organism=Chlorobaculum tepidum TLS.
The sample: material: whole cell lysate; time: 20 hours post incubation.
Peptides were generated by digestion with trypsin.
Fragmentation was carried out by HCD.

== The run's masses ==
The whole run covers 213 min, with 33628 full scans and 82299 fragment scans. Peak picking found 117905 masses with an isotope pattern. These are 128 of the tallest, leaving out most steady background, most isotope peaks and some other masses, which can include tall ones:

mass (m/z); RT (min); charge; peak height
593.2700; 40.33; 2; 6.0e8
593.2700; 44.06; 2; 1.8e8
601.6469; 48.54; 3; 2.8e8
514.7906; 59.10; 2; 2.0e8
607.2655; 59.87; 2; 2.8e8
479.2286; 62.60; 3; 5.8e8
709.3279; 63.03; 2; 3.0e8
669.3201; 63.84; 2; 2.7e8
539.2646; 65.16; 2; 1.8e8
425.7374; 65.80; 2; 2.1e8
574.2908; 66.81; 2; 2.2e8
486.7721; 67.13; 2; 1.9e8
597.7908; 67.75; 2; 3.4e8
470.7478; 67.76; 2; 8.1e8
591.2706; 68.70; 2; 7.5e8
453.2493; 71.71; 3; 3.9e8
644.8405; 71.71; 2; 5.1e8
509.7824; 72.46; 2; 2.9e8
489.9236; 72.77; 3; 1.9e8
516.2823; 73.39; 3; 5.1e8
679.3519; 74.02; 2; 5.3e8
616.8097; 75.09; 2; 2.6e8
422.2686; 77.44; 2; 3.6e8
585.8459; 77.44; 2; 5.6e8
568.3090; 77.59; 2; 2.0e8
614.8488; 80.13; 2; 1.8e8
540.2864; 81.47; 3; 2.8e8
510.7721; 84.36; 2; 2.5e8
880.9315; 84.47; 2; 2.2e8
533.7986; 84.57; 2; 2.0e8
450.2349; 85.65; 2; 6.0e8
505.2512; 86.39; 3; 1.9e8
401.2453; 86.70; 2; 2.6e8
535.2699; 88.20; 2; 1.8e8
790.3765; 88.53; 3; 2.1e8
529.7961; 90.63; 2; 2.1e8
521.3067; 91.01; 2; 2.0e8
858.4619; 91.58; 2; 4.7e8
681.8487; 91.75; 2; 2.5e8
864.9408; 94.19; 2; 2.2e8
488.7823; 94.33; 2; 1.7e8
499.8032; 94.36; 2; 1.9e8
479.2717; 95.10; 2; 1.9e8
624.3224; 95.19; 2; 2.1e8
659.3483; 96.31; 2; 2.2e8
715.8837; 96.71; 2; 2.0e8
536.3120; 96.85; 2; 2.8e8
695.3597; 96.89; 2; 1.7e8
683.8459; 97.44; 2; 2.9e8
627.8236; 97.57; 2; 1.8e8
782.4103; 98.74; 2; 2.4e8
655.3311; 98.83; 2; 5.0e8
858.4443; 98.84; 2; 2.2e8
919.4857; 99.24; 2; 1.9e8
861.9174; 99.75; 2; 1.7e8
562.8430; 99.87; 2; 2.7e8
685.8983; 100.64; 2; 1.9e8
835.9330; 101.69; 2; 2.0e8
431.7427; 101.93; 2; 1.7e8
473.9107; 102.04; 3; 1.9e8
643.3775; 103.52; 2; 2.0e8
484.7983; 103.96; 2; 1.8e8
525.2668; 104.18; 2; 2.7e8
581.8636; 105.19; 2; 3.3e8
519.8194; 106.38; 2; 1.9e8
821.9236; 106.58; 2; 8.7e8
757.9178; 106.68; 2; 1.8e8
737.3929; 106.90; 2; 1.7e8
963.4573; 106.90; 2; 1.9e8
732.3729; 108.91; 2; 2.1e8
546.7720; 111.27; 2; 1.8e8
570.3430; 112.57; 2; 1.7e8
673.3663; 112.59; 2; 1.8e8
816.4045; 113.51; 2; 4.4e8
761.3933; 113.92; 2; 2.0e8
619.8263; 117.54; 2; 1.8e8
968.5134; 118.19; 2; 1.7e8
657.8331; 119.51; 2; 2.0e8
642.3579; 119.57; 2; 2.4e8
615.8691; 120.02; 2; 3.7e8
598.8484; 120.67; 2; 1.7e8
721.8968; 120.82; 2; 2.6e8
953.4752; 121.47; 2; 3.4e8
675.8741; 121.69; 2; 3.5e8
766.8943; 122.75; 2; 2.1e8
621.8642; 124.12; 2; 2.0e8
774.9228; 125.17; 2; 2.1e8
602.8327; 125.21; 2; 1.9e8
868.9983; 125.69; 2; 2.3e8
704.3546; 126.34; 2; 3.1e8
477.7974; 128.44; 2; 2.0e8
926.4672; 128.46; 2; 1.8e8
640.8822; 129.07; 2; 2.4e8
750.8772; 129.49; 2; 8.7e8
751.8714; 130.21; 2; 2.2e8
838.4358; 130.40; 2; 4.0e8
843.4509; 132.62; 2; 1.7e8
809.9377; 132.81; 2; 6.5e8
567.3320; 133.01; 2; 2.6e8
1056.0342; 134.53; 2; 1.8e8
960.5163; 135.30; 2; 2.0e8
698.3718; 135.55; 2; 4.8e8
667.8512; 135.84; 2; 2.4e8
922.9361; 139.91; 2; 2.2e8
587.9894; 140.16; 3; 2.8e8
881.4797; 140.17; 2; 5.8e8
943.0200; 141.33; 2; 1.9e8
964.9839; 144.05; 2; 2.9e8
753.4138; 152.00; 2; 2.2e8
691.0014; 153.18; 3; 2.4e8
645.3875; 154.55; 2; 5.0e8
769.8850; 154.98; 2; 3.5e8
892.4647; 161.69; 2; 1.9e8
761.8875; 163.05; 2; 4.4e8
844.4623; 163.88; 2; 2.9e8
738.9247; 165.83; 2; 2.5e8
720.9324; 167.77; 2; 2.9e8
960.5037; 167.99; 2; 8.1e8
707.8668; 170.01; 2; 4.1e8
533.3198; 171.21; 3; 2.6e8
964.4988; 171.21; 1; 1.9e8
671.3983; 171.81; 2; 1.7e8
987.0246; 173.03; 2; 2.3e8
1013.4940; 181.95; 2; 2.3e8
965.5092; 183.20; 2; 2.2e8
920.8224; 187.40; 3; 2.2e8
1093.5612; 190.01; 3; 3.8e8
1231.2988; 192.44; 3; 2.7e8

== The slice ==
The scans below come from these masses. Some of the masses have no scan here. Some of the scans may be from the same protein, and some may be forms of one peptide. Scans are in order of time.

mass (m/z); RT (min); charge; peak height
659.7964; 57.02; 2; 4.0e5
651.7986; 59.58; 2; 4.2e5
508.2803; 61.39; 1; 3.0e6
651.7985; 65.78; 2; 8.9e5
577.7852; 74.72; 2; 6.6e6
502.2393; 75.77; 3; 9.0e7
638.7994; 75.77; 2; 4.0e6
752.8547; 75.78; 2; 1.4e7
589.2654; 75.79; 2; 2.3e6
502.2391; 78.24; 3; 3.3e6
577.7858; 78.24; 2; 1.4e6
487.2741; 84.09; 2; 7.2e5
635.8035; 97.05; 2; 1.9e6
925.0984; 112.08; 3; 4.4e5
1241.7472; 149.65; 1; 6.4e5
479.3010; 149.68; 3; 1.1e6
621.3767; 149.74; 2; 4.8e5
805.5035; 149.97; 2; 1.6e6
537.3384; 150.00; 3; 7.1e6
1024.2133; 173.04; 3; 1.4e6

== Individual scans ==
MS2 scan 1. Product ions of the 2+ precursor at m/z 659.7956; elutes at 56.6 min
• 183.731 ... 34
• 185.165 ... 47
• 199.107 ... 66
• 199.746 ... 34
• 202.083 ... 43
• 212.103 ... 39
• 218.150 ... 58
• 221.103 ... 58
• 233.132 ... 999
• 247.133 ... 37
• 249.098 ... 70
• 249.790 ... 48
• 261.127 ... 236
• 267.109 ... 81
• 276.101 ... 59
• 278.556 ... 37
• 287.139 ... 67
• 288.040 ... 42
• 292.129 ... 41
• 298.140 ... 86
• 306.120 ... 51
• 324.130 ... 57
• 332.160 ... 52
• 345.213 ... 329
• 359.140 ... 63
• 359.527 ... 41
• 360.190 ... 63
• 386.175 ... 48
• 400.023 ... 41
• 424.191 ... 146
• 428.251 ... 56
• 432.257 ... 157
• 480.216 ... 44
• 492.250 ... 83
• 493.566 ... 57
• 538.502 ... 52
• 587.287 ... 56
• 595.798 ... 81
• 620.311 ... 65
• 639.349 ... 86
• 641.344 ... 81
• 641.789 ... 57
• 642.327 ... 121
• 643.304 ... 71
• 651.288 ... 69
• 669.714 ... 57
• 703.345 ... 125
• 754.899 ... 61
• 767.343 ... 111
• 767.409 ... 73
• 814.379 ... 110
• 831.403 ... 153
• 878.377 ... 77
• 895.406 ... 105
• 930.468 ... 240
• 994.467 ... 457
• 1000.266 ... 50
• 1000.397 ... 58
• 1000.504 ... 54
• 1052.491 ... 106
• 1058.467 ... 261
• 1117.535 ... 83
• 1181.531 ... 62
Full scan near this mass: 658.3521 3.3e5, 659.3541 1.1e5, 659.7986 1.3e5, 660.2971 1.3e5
Ranked matches:
1. M[+15.9949]IYQM[+31.9898]QMPTK 35%
From: DNA-directed RNA polymerase subunit alpha (rpoA, Q8KAJ8), if the peptide is right
Fragment matches: 233.13 is a2; 261.13 is b2; 345.21 is y3; 360.19 is b3-64; 424.19 is b3; 587.29 is y5-17; 651.29 is p-17(2+); 767.34 is y6; 878.38 is y7-17; 895.41 is y7; 1058.47 is y8

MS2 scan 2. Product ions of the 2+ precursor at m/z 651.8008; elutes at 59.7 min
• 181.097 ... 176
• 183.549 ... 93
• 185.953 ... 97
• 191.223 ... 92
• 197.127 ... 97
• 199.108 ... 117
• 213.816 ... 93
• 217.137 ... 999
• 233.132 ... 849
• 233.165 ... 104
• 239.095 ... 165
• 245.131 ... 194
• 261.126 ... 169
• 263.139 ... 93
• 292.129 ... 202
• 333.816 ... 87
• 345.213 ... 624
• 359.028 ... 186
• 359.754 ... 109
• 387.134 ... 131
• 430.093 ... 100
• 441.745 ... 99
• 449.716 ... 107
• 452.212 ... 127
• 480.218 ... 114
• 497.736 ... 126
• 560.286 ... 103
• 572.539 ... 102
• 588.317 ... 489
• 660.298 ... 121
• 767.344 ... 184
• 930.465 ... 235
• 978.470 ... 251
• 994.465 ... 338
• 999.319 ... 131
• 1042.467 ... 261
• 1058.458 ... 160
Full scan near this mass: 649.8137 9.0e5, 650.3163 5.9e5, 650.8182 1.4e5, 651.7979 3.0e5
Ranked matches:
1. MIYQM[+15.9949]QM[+15.9949]PTK 85%
2. M[+15.9949]IYQM[+15.9949]QMPTK 5%
From: DNA-directed RNA polymerase subunit alpha (rpoA, Q8KAJ8)
Fragment matches under the best match: 217.14 is a2; 245.13 is b2; 345.21 is y3; 767.34 is y6; 994.47 is y8-64; 1058.46 is y8

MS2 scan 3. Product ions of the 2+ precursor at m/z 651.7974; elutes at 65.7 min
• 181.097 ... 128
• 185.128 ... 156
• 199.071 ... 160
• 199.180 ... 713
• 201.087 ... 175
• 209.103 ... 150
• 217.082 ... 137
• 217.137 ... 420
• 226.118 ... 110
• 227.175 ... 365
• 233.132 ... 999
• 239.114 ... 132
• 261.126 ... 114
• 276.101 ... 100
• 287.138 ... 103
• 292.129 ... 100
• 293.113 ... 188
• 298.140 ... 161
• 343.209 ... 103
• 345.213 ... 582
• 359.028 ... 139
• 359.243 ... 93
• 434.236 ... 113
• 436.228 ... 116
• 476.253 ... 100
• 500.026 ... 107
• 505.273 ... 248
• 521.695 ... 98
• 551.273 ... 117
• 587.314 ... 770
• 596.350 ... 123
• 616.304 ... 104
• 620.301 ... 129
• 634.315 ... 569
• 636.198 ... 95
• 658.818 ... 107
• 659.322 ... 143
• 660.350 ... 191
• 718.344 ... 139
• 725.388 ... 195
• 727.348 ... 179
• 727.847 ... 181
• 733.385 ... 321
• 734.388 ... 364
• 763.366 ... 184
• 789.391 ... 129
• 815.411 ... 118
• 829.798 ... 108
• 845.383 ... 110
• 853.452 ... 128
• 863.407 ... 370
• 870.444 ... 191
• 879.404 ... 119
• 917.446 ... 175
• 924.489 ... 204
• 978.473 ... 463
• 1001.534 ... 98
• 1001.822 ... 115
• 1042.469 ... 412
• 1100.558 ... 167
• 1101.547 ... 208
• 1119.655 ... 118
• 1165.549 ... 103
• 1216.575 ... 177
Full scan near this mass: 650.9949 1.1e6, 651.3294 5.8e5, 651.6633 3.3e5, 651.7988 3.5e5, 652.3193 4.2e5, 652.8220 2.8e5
Ranked matches:
1. M[+15.9949]IYQM[+15.9949]QMPTK 75%
2. M[+15.9949]IYQMQM[+15.9949]PTK 15%
From: DNA-directed RNA polymerase subunit alpha (rpoA, Q8KAJ8)
Fragment matches under the best match: 233.13 is a2; 261.13 is b2; 345.21 is y3; 476.25 is y4; 815.41 is y7-64; 879.40 is y7; 978.47 is y8-64; 1042.47 is y8
Another precursor seems to contribute: LLAEAHTDTQHVEAATSR, 3+, precursor 650.66. Ions: 227.18 is b2; 434.24 is y4; 505.27 is y5; 634.32 is y6; 733.39 is y7; 870.44 is y8

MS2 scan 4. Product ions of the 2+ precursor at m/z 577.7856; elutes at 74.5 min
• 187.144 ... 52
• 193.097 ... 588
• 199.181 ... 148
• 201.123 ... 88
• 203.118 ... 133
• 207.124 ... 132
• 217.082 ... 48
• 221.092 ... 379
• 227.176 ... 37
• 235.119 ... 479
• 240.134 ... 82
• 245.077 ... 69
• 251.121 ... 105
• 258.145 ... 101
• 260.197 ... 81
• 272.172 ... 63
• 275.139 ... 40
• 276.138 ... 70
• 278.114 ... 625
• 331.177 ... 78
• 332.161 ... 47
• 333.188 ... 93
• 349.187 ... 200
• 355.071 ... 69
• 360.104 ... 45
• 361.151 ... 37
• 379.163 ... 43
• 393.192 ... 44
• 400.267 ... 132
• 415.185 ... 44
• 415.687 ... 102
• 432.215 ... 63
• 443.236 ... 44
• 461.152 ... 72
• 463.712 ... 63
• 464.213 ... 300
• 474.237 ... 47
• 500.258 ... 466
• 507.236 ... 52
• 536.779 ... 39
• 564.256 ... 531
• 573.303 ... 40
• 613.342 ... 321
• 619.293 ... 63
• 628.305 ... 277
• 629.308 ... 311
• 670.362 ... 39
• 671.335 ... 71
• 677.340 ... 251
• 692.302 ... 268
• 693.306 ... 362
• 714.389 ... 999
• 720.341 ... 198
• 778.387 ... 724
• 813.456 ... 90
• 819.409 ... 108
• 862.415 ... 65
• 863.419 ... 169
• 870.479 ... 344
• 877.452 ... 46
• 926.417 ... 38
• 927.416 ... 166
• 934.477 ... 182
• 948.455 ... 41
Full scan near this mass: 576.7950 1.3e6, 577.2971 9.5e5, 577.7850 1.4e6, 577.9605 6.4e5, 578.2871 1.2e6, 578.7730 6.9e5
Ranked matches:
1. GYGVTLGNAM[+15.9949]R 99%
From: DNA-directed RNA polymerase subunit alpha (rpoA, Q8KAJ8)
Fragment matches: 193.10 is a2; 221.09 is b2; 240.13 is internal-GVT-18; 258.15 is internal-GVT; 278.11 is b3; 393.19 is y3; 443.24 is y4-64; 500.26 is y5-64; 507.24 is y4; 564.26 is y5; 573.30 is b6-18; 613.34 is y6-64; 677.34 is y6; 714.39 is y7-64; 778.39 is y7; 813.46 is y8-64; 870.48 is y9-64; 877.45 is y8; 934.48 is y9

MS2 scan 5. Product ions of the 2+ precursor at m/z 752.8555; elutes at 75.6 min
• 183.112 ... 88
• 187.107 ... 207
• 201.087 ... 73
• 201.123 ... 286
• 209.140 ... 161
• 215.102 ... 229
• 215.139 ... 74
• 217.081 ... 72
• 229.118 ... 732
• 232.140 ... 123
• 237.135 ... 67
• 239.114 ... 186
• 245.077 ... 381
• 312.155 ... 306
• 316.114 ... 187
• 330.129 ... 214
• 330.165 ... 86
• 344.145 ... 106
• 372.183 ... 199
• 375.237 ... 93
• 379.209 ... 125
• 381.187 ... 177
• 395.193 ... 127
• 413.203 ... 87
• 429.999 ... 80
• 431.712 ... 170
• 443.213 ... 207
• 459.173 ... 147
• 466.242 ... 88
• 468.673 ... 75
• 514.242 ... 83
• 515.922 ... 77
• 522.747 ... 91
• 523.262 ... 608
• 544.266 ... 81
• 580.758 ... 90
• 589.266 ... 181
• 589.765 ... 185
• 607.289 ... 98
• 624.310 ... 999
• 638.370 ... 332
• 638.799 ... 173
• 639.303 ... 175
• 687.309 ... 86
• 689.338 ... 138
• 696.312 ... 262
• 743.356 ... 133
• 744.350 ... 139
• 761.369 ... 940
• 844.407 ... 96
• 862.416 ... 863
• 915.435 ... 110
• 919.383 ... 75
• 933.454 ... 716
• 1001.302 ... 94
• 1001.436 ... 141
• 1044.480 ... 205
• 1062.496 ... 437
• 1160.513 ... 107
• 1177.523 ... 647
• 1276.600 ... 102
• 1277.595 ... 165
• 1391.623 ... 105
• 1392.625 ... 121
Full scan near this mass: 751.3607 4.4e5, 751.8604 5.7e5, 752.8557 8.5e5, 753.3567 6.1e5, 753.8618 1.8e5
Ranked matches:
1. IDVDEATHTGSFGR 99%
From: DNA-directed RNA polymerase subunit alpha (rpoA, Q8KAJ8)
Fragment matches: 187.11 is internal-DV-28; 201.09 is internal-EA; 201.12 is a2; 215.10 is internal-DV; 217.08 is internal-DE-28; 229.12 is b2; 232.14 is y2; 239.11 is internal-TH; 245.08 is internal-DE; 316.11 is internal-DEA; 330.13 is internal-DVD; 344.15 is internal-VDE; 372.18 is y7-18(2+); 379.21 is y3; 381.19 is y7(2+); 431.71 is y8(2+); 443.21 is b4; 459.17 is internal-DVDE; 466.24 is y4; 522.75 is y10-18(2+); 523.26 is y5; 589.27 is y11(2+); 589.77 is y11(2+) 13C; 607.29 is y6-17; 624.31 is y6; 638.80 is y12(2+); 639.30 is y12(2+) 13C; 687.31 is y13-18(2+); 696.31 is y13(2+); 743.36 is y7-18; 761.37 is y7; 844.41 is y8-18; 862.42 is y8; 915.44 is y9-18; 933.45 is y9; 1044.48 is y10-18; 1062.50 is y10; 1177.52 is y11; 1276.60 is y12; 1391.62 is y13; 1392.63 is y13 13C

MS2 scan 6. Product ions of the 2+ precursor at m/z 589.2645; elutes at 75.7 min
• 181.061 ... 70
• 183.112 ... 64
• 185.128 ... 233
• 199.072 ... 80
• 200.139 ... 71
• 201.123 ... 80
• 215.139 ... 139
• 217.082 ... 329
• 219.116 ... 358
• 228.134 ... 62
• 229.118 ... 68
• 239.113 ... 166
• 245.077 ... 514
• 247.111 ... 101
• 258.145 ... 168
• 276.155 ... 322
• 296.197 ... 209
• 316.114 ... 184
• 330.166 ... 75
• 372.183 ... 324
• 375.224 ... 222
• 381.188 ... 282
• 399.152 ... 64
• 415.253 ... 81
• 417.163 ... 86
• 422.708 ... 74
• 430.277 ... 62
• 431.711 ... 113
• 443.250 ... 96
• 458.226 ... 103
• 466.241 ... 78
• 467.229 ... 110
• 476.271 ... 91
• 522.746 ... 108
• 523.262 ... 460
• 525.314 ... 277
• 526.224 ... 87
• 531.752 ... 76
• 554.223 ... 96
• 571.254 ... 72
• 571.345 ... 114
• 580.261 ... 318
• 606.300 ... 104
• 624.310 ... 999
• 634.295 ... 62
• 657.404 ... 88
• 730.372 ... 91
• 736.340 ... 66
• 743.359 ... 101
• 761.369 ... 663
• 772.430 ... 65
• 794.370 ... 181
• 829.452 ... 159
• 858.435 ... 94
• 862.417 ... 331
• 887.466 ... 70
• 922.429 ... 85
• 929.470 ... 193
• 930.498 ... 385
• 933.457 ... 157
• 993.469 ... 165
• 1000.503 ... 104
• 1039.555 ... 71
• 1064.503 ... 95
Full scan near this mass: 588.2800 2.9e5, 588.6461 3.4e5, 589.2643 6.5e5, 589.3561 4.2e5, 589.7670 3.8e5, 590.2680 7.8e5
Relative to scan 5, the neutral mass is about 327.18 Da lighter. The two peak together, so the shorter may have broken off the longer in the ion source. Shared peaks include scan 5's y4, y5, y6, y7, y7(2+), y8, y8(2+) and y9.
Ranked matches:
1. DEATHTGSFGR 99%
From: DNA-directed RNA polymerase subunit alpha (rpoA, Q8KAJ8)
Fragment matches: 217.08 is a2; 239.11 is internal-TH; 245.08 is b2; 316.11 is b3; 372.18 is y7-18(2+); 381.19 is y7(2+); 399.15 is b4-18; 417.16 is b4; 422.71 is y8-18(2+); 431.71 is y8(2+); 458.23 is y9-18(2+); 466.24 is y4; 467.23 is y9(2+); 522.75 is y10-18(2+); 523.26 is y5; 526.22 is a5; 531.75 is y10(2+); 554.22 is b5; 580.26 is p-18(2+); 606.30 is y6-18; 624.31 is y6; 743.36 is y7-18; 761.37 is y7; 862.42 is y8; 933.46 is y9

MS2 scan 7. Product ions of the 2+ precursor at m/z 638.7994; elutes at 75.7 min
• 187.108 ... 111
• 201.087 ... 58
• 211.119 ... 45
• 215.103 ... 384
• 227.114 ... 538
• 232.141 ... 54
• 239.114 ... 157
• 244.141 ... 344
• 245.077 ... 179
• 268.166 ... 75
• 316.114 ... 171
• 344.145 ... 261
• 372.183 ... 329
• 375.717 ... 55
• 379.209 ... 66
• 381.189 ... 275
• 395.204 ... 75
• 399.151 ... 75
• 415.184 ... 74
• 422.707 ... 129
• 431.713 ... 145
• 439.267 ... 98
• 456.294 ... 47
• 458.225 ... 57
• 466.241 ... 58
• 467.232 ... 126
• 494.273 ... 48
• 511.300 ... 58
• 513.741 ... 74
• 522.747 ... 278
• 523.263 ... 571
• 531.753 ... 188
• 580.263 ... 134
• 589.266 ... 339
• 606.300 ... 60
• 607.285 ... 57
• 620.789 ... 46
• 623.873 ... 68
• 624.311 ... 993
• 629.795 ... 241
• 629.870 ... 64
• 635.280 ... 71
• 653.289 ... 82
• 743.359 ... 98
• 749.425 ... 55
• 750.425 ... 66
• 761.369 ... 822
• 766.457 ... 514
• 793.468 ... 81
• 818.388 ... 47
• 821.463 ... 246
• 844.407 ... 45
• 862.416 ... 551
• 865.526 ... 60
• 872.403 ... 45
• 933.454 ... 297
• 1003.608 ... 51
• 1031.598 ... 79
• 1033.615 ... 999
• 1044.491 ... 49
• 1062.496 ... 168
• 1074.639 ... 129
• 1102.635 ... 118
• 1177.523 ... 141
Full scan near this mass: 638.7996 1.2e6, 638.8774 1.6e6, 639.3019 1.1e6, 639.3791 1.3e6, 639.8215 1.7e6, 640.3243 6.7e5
Compared with scan 6, the neutral mass is about 99.07 Da heavier. The two peak together, so the shorter may have broken off the longer in the ion source. Shared peaks include scan 6's y6, y7, y7(2+), y8, y8(2+), y9, y9(2+) and y10(2+). Shifted by that mass: that scan's b2 to 344.15 (b3 here), b3 to 415.18 (b4 here), b5 to 653.29 (b6 here).
Ranked matches:
1. VDEATHTGSFGR 99%
From: DNA-directed RNA polymerase subunit alpha (rpoA, Q8KAJ8)
Fragment matches: 187.11 is a2; 201.09 is internal-EA; 211.12 is internal-TH-28; 215.10 is b2; 232.14 is y2; 239.11 is internal-TH; 245.08 is internal-DE; 316.11 is internal-DEA; 344.15 is b3; 372.18 is y7-18(2+); 379.21 is y3; 381.19 is y7(2+); 415.18 is b4; 422.71 is y8-18(2+); 431.71 is y8(2+); 458.23 is y9-18(2+); 466.24 is y4; 467.23 is y9(2+); 522.75 is y10-18(2+); 523.26 is y5; 531.75 is y10(2+); 580.26 is y11-18(2+); 589.27 is y11(2+); 606.30 is y6-18; 607.29 is y6-17; 624.31 is y6; 629.80 is p-18(2+); 635.28 is b6-18; 653.29 is b6; 743.36 is y7-18; 761.37 is y7; 844.41 is y8-18; 862.42 is y8; 933.45 is y9; 1044.49 is y10-18; 1062.50 is y10; 1177.52 is y11

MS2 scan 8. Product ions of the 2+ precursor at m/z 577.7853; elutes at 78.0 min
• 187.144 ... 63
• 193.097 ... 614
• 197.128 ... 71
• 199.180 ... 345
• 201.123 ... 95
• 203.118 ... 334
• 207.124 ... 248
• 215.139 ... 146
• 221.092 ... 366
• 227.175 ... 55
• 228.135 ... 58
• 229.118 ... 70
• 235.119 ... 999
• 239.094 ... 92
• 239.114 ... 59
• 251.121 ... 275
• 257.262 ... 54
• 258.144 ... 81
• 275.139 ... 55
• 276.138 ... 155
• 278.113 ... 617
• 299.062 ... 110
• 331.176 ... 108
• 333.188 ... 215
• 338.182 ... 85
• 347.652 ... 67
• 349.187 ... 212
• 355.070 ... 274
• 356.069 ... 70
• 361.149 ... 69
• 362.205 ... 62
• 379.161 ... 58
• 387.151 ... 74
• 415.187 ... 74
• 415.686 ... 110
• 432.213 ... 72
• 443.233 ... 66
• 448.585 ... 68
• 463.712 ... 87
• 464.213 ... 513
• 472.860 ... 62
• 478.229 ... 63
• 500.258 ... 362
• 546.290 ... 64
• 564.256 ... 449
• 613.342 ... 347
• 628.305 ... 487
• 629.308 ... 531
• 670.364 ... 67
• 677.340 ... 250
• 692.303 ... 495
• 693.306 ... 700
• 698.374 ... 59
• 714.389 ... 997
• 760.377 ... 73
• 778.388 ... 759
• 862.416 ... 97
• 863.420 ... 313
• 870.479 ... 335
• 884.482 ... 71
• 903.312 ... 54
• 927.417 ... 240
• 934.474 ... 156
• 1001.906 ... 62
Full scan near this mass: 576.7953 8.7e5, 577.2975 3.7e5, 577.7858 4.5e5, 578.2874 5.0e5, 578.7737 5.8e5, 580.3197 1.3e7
Same precursor as scan 4, but 3 min later. Recurring here: that scan's b2, b3, y5, y6, y7 and y9.
Ranked matches:
1. GYGVTLGNAM[+15.9949]R 99%
From: DNA-directed RNA polymerase subunit alpha (rpoA, Q8KAJ8)
Fragment matches: 193.10 is a2; 221.09 is b2; 258.14 is internal-GVT; 278.11 is b3; 443.23 is y4-64; 478.23 is b5; 500.26 is y5-64; 564.26 is y5; 613.34 is y6-64; 677.34 is y6; 714.39 is y7-64; 760.38 is y7-18; 778.39 is y7; 870.48 is y9-64; 934.47 is y9

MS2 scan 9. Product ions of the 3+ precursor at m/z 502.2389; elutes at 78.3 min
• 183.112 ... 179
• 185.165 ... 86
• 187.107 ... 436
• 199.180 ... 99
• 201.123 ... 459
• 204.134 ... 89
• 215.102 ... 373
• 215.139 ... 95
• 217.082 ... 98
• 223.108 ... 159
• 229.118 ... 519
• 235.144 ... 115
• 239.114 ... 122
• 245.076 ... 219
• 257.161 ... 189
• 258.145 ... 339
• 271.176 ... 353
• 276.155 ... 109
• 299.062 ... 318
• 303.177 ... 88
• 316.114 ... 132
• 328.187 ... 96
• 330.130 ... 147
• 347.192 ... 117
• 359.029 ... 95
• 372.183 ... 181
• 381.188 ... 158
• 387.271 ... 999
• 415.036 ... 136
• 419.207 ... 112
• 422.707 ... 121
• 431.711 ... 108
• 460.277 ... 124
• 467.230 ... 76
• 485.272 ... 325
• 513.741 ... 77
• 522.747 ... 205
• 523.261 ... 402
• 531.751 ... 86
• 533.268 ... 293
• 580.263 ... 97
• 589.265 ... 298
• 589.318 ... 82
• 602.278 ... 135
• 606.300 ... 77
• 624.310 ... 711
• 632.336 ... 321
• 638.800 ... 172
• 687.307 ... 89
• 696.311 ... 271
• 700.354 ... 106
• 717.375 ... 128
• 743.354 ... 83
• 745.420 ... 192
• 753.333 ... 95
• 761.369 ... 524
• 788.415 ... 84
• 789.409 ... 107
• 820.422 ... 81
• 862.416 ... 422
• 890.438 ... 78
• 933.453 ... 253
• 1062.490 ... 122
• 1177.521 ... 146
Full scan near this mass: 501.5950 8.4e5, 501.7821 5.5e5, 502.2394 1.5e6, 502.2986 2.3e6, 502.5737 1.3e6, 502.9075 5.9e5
Same neutral mass as scan 5, in a different charge state, but 3 min later. The peaks in common include that scan's y8, y8(2+), y9, y10, y11, y11(2+), y12(2+) and y13(2+).
Ranked matches:
1. IDVDEATHTGSFGR 99%
From: DNA-directed RNA polymerase subunit alpha (rpoA, Q8KAJ8)
Fragment matches: 187.11 is internal-DV-28; 201.12 is a2; 215.10 is internal-DV; 217.08 is internal-DE-28; 229.12 is b2; 239.11 is internal-TH; 245.08 is internal-DE; 316.11 is internal-DEA; 328.19 is b3; 330.13 is internal-DVD; 372.18 is y7-18(2+); 381.19 is y7(2+); 422.71 is y8-18(2+); 431.71 is y8(2+); 467.23 is y9(2+); 522.75 is y10-18(2+); 523.26 is y5; 531.75 is y10(2+); 580.26 is y11-18(2+); 589.27 is y11(2+); 606.30 is y6-18; 624.31 is y6; 638.80 is y12(2+); 687.31 is y13-18(2+); 696.31 is y13(2+); 743.35 is y7-18; 761.37 is y7; 862.42 is y8; 933.45 is y9; 1062.49 is y10; 1177.52 is y11

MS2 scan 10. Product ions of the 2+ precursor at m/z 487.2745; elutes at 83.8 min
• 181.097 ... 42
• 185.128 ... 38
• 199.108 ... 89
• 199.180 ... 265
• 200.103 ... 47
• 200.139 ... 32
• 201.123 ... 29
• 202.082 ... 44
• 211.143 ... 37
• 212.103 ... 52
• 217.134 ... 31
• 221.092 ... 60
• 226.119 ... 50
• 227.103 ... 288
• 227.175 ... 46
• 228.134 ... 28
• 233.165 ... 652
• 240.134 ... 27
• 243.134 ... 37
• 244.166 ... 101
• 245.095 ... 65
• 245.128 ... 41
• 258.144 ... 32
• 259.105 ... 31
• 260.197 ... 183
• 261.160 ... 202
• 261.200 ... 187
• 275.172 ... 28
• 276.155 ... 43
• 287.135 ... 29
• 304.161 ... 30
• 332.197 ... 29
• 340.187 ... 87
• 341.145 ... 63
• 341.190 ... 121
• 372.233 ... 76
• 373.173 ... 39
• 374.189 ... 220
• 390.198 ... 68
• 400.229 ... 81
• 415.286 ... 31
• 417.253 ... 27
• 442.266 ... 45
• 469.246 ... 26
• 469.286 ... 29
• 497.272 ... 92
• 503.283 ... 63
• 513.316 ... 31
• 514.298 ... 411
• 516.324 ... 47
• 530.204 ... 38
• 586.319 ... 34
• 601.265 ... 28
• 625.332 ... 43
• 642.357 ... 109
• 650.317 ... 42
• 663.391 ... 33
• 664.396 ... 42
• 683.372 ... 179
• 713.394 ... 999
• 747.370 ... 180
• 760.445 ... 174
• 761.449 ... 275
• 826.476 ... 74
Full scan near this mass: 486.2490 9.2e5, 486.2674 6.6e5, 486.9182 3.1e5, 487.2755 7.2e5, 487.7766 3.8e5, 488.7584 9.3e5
Ranked matches:
1. FIAQPLER 99%
From: DNA-directed RNA polymerase subunit alpha (rpoA, Q8KAJ8)
Fragment matches: 185.13 is internal-IA; 200.10 is internal-AQ; 211.14 is internal-PL; 226.12 is internal-QP; 233.17 is a2; 243.13 is internal-LE; 261.16 is b2; 287.14 is y2-17; 304.16 is y2; 332.20 is b3; 340.19 is internal-PLE; 497.27 is y4-17; 514.30 is y4; 625.33 is y5-17; 642.36 is y5; 713.39 is y6; 826.48 is y7

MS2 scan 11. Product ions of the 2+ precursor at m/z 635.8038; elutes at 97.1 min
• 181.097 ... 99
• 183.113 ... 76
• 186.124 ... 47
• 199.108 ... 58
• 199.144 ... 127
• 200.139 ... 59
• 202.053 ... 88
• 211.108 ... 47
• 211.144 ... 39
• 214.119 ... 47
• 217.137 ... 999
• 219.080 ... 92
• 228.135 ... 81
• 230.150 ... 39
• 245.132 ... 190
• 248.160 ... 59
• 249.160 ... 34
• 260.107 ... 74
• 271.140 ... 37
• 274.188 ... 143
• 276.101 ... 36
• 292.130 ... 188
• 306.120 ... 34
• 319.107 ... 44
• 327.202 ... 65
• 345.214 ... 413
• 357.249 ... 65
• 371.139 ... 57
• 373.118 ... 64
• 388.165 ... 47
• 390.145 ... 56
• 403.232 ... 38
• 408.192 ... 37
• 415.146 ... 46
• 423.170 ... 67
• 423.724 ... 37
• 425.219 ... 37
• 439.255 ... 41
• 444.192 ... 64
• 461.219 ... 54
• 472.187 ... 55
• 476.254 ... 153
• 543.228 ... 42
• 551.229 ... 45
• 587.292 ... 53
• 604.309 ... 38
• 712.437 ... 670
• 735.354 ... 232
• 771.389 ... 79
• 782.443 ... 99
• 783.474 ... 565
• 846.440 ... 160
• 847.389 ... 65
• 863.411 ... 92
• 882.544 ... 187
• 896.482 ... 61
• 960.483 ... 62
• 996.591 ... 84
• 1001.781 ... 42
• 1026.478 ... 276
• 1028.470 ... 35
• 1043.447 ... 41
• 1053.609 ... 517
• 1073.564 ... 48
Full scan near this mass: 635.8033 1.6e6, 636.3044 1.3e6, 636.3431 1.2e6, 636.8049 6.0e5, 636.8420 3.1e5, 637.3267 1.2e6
Relative to scan 2, the neutral mass is about 31.99 Da lighter. The peaks in common include that scan's b2 and y3. Moved by the same mass: scan 2's y6 to 735.35, y8 to 1026.48.
Ranked matches:
1. MIYQMQMPTK 99%
From: DNA-directed RNA polymerase subunit alpha (rpoA, Q8KAJ8)
Fragment matches: 217.14 is a2; 230.15 is y2-18; 245.13 is b2; 248.16 is y2; 327.20 is y3-18; 345.21 is y3; 388.17 is internal-QMQ; 408.19 is b3; 423.17 is internal-YQM; 476.25 is y4; 551.23 is internal-YQMQ; 587.29 is y5-17; 604.31 is y5; 735.35 is y6; 863.41 is y7; 1026.48 is y8
Another precursor seems to contribute: AM[+15.9949]GNVAPLVEVR, 2+, precursor 636.34. Ions: 219.08 is b2; 274.19 is y2; 276.10 is b3; 390.15 is b4; 403.23 is y3; 712.44 is y6; 783.47 is y7; 882.54 is y8; 1053.61 is y10

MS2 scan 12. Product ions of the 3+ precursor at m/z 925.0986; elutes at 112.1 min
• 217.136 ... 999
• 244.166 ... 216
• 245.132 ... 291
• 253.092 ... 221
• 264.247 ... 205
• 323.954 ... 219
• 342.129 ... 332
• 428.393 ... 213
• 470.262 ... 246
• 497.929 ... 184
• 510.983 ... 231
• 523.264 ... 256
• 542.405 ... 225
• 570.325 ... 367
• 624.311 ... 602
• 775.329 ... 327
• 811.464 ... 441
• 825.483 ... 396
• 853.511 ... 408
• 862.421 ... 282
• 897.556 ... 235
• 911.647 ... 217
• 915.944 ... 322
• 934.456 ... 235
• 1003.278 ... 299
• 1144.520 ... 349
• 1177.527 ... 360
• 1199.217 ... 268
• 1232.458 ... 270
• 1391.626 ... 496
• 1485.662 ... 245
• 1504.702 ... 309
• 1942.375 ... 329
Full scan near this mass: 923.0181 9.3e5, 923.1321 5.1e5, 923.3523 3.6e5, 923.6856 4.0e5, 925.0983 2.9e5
Ranked matches:
1. MIYQM[+15.9949]QMPTKIDVDEATHTGSFGR at M+1 50%
2. MIYQMQM[+15.9949]PTKIDVDEATHTGSFGR at M+1 35%
From: DNA-directed RNA polymerase subunit alpha (rpoA, Q8KAJ8)
Fragment matches under the best match: 217.14 is a2; 245.13 is b2; 523.26 is y5; 624.31 is y6; 862.42 is y8; 915.94 is y17(2+); 1177.53 is y11; 1391.63 is y13; 1504.70 is y14

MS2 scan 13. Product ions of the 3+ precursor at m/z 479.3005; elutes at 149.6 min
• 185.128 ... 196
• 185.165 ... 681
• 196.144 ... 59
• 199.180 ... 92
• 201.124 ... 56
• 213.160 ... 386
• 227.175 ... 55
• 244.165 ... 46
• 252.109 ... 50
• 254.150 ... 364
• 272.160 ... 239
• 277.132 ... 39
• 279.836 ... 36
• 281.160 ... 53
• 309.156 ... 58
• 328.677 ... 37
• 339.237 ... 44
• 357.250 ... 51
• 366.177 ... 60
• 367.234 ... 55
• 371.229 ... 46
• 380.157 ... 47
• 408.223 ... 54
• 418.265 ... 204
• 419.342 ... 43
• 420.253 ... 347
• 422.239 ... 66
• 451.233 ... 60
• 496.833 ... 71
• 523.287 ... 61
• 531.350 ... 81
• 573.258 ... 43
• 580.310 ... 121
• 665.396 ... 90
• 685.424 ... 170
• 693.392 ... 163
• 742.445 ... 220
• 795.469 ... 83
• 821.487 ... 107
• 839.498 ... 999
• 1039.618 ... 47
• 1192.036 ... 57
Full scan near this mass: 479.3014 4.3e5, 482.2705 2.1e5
Ranked matches:
1. VLLASLPGT[-18.0106]AITGIK 85%
From: DNA-directed RNA polymerase subunit alpha (rpoA, Q8KAJ8)
Fragment matches: 185.13 is internal-LA; 185.17 is a2; 199.18 is internal-LL-28; 201.12 is y4-17(2+); 213.16 is b2; 227.18 is internal-LL; 254.15 is internal-LAS-18; 272.16 is internal-LAS; 309.16 is internal-PGT[-18.0106]A; 418.27 is y4; 420.25 is y9(2+); 422.24 is internal-PGT[-18.0106]AI; 523.29 is internal-PGT[-18.0106]AIT; 531.35 is y5; 685.42 is y7; 742.45 is y8; 821.49 is y9-18; 839.50 is y9; 1039.62 is y11

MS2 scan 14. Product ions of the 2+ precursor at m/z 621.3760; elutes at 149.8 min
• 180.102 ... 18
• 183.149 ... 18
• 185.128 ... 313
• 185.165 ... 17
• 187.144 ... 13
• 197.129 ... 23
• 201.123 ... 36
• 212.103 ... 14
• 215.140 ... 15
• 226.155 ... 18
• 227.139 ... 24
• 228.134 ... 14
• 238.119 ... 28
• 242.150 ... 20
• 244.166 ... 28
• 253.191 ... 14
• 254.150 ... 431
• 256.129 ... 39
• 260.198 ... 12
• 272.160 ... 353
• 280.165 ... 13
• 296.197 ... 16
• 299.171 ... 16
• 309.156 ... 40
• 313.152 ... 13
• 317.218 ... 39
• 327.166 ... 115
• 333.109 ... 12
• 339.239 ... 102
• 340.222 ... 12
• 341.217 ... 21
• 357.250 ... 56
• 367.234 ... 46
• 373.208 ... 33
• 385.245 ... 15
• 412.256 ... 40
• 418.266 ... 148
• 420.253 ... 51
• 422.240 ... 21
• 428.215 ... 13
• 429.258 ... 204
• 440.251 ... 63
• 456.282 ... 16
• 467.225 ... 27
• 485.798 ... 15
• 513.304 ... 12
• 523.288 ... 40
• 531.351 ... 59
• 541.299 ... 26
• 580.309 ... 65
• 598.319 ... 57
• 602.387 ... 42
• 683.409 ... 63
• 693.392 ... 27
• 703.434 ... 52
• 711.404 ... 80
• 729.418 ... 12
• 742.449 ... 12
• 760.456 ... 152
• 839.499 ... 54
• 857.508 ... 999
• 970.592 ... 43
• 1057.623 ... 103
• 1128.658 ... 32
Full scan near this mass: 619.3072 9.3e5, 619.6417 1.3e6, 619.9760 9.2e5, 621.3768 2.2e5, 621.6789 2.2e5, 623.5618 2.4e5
Ranked matches:
1. LASLPGTAITGIK 99%
From: DNA-directed RNA polymerase subunit alpha (rpoA, Q8KAJ8)
Fragment matches: 185.13 is b2; 187.14 is internal-IT-28; 197.13 is internal-IT-18; 201.12 is internal-SL; 215.14 is internal-IT; 238.12 is internal-PGT-18; 244.17 is a3; 254.15 is b3-18; 256.13 is internal-PGT; 260.20 is y2; 272.16 is b3; 317.22 is y3; 327.17 is internal-PGTA; 357.25 is a4; 367.23 is b4-18; 385.25 is b4; 418.27 is y4; 420.25 is y9-18(2+); 429.26 is y9(2+); 440.25 is internal-PGTAI; 485.80 is y10(2+); 531.35 is y5; 541.30 is internal-PGTAIT; 602.39 is y6; 683.41 is a8; 693.39 is b8-18; 703.43 is y7; 711.40 is b8; 742.45 is y8-18; 760.46 is y8; 839.50 is y9-18; 857.51 is y9; 970.59 is y10; 1057.62 is y11; 1128.66 is y12

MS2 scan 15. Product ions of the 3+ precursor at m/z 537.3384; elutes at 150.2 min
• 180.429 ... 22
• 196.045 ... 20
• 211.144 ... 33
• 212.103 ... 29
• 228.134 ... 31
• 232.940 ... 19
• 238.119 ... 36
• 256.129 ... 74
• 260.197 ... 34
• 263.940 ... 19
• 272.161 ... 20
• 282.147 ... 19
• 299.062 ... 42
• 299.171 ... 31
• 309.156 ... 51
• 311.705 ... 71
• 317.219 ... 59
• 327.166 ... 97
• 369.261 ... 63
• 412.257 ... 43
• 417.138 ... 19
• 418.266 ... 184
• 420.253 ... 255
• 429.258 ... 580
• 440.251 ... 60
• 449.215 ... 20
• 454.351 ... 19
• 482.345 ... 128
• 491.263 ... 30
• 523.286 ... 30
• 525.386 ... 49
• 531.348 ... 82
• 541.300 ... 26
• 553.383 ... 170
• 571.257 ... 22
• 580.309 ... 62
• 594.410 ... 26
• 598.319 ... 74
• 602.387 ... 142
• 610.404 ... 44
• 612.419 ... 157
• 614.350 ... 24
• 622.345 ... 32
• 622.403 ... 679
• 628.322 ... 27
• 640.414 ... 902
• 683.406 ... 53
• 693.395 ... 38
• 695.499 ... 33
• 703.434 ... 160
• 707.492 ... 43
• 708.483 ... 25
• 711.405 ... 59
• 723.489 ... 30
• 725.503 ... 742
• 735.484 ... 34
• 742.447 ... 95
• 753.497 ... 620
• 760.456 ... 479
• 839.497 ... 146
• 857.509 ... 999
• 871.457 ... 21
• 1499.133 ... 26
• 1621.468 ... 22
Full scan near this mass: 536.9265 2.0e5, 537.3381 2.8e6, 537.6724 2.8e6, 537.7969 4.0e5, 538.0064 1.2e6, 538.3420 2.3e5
Compared with scan 14, the neutral mass is about 368.26 Da heavier. The peaks in common include scan 14's y3, y4, y5, y6, y7, y8, y9 and y9(2+). Moved by the same mass: that scan's b2 to 553.38 (b5 here), b3 to 640.41 (b6 here), b4 to 753.50 (b7 here).
Ranked matches:
1. RVLLASLPGTAITGIK 99%
From: DNA-directed RNA polymerase subunit alpha (rpoA, Q8KAJ8)
Fragment matches: 211.14 is internal-LP; 238.12 is internal-PGT-18; 256.13 is internal-PGT; 260.20 is y2; 272.16 is internal-LAS; 311.71 is b6-18(2+); 317.22 is y3; 327.17 is internal-PGTA; 369.26 is b3; 418.27 is y4; 420.25 is y9-18(2+); 429.26 is y9(2+); 440.25 is internal-PGTAI; 454.35 is a4; 482.35 is b4; 525.39 is a5; 531.35 is y5; 541.30 is internal-PGTAIT; 553.38 is b5; 602.39 is y6; 612.42 is a6; 622.40 is b6-18; 640.41 is b6; 703.43 is y7; 725.50 is a7; 735.48 is b7-18; 742.45 is y8-18; 753.50 is b7; 760.46 is y8; 839.50 is y9-18; 857.51 is y9

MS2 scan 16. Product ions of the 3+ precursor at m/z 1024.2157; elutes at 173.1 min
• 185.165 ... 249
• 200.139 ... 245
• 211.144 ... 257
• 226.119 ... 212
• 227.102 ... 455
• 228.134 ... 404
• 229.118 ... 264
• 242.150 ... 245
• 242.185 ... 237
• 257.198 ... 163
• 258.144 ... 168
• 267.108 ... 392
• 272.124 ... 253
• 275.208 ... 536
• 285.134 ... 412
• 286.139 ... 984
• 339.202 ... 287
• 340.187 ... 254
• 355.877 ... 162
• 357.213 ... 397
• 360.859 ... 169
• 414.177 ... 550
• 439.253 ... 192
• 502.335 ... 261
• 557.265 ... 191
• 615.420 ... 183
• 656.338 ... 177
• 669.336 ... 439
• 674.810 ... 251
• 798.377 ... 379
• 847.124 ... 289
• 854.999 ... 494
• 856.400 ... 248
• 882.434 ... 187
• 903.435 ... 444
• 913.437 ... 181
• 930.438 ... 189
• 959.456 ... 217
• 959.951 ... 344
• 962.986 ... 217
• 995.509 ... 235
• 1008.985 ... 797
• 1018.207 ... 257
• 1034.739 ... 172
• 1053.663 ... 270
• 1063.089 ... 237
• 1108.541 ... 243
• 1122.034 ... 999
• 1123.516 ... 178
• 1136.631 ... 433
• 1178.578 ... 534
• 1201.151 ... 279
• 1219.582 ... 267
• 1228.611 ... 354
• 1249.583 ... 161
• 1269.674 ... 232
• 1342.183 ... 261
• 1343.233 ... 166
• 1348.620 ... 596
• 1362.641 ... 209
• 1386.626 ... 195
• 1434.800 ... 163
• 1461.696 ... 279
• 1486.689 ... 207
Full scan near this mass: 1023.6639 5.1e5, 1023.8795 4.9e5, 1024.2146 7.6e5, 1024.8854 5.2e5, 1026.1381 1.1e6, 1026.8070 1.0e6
Ranked matches:
1. IDGVFHEFSTIDGVREDVPEIVLNLKK at M+1 99%
From: DNA-directed RNA polymerase subunit alpha (rpoA, Q8KAJ8)
Fragment matches: 200.14 is internal-LN-28; 227.10 is internal-PE; 228.13 is internal-LN; 229.12 is b2; 242.19 is internal-LK; 257.20 is y2-18; 258.14 is a3; 267.11 is internal-HE; 272.12 is internal-DGV; 275.21 is y2; 285.13 is internal-FH; 286.14 is b3; 340.19 is internal-PEI; 414.18 is internal-FHE; 439.25 is internal-VPEI; 502.34 is y4; 615.42 is y5; 669.34 is b6; 798.38 is b7; 855.00 is y15(2+); 959.46 is b17(2+); 959.95 is b17(2+) 13C; 1008.99 is b18(2+); 1018.21 is p-17(3+); 1053.66 is y9; 1063.09 is y19(2+); 1122.03 is b20(2+); 1136.63 is y20(2+); 1178.58 is b21(2+); 1201.15 is y21(2+); 1228.61 is b11-18; 1269.67 is y22(2+)

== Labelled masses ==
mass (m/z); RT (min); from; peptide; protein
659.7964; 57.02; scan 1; M[+15.9949]IYQM[+31.9898]QMPTK (only a guess); rpoA, if the peptide is right
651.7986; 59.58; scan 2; MIYQM[+15.9949]QM[+15.9949]PTK (site uncertain); rpoA
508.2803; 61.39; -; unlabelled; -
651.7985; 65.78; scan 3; M[+15.9949]IYQM[+15.9949]QMPTK (site uncertain); rpoA
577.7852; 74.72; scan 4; GYGVTLGNAM[+15.9949]R; rpoA
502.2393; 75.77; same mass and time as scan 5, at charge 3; IDVDEATHTGSFGR; rpoA
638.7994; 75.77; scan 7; VDEATHTGSFGR; rpoA
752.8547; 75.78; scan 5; IDVDEATHTGSFGR; rpoA
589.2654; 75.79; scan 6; DEATHTGSFGR; rpoA
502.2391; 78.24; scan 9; IDVDEATHTGSFGR; rpoA
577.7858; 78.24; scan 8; GYGVTLGNAM[+15.9949]R; rpoA
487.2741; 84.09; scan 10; FIAQPLER; rpoA
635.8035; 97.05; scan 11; MIYQMQMPTK; rpoA
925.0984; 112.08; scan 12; MIYQM[+15.9949]QMPTKIDVDEATHTGSFGR at M+1 (site uncertain); rpoA
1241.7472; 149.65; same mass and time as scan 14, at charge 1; LASLPGTAITGIK; rpoA
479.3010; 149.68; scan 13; VLLASLPGT[-18.0106]AITGIK; rpoA
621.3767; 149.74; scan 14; LASLPGTAITGIK; rpoA
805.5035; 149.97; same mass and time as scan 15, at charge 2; RVLLASLPGTAITGIK; rpoA
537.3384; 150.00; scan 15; RVLLASLPGTAITGIK; rpoA
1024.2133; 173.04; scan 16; IDGVFHEFSTIDGVREDVPEIVLNLKK at M+1; rpoA

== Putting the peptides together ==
- Scans 2, 3, 4, 5, 6, 7, 8, 9, 10, 11, 12, 13, 14, 15 and 16: 11 peptides of DNA-directed RNA polymerase subunit alpha (rpoA, Q8KAJ8). These scans cover residues 1-86 of its 328 residues. Scan 1 may belong here too.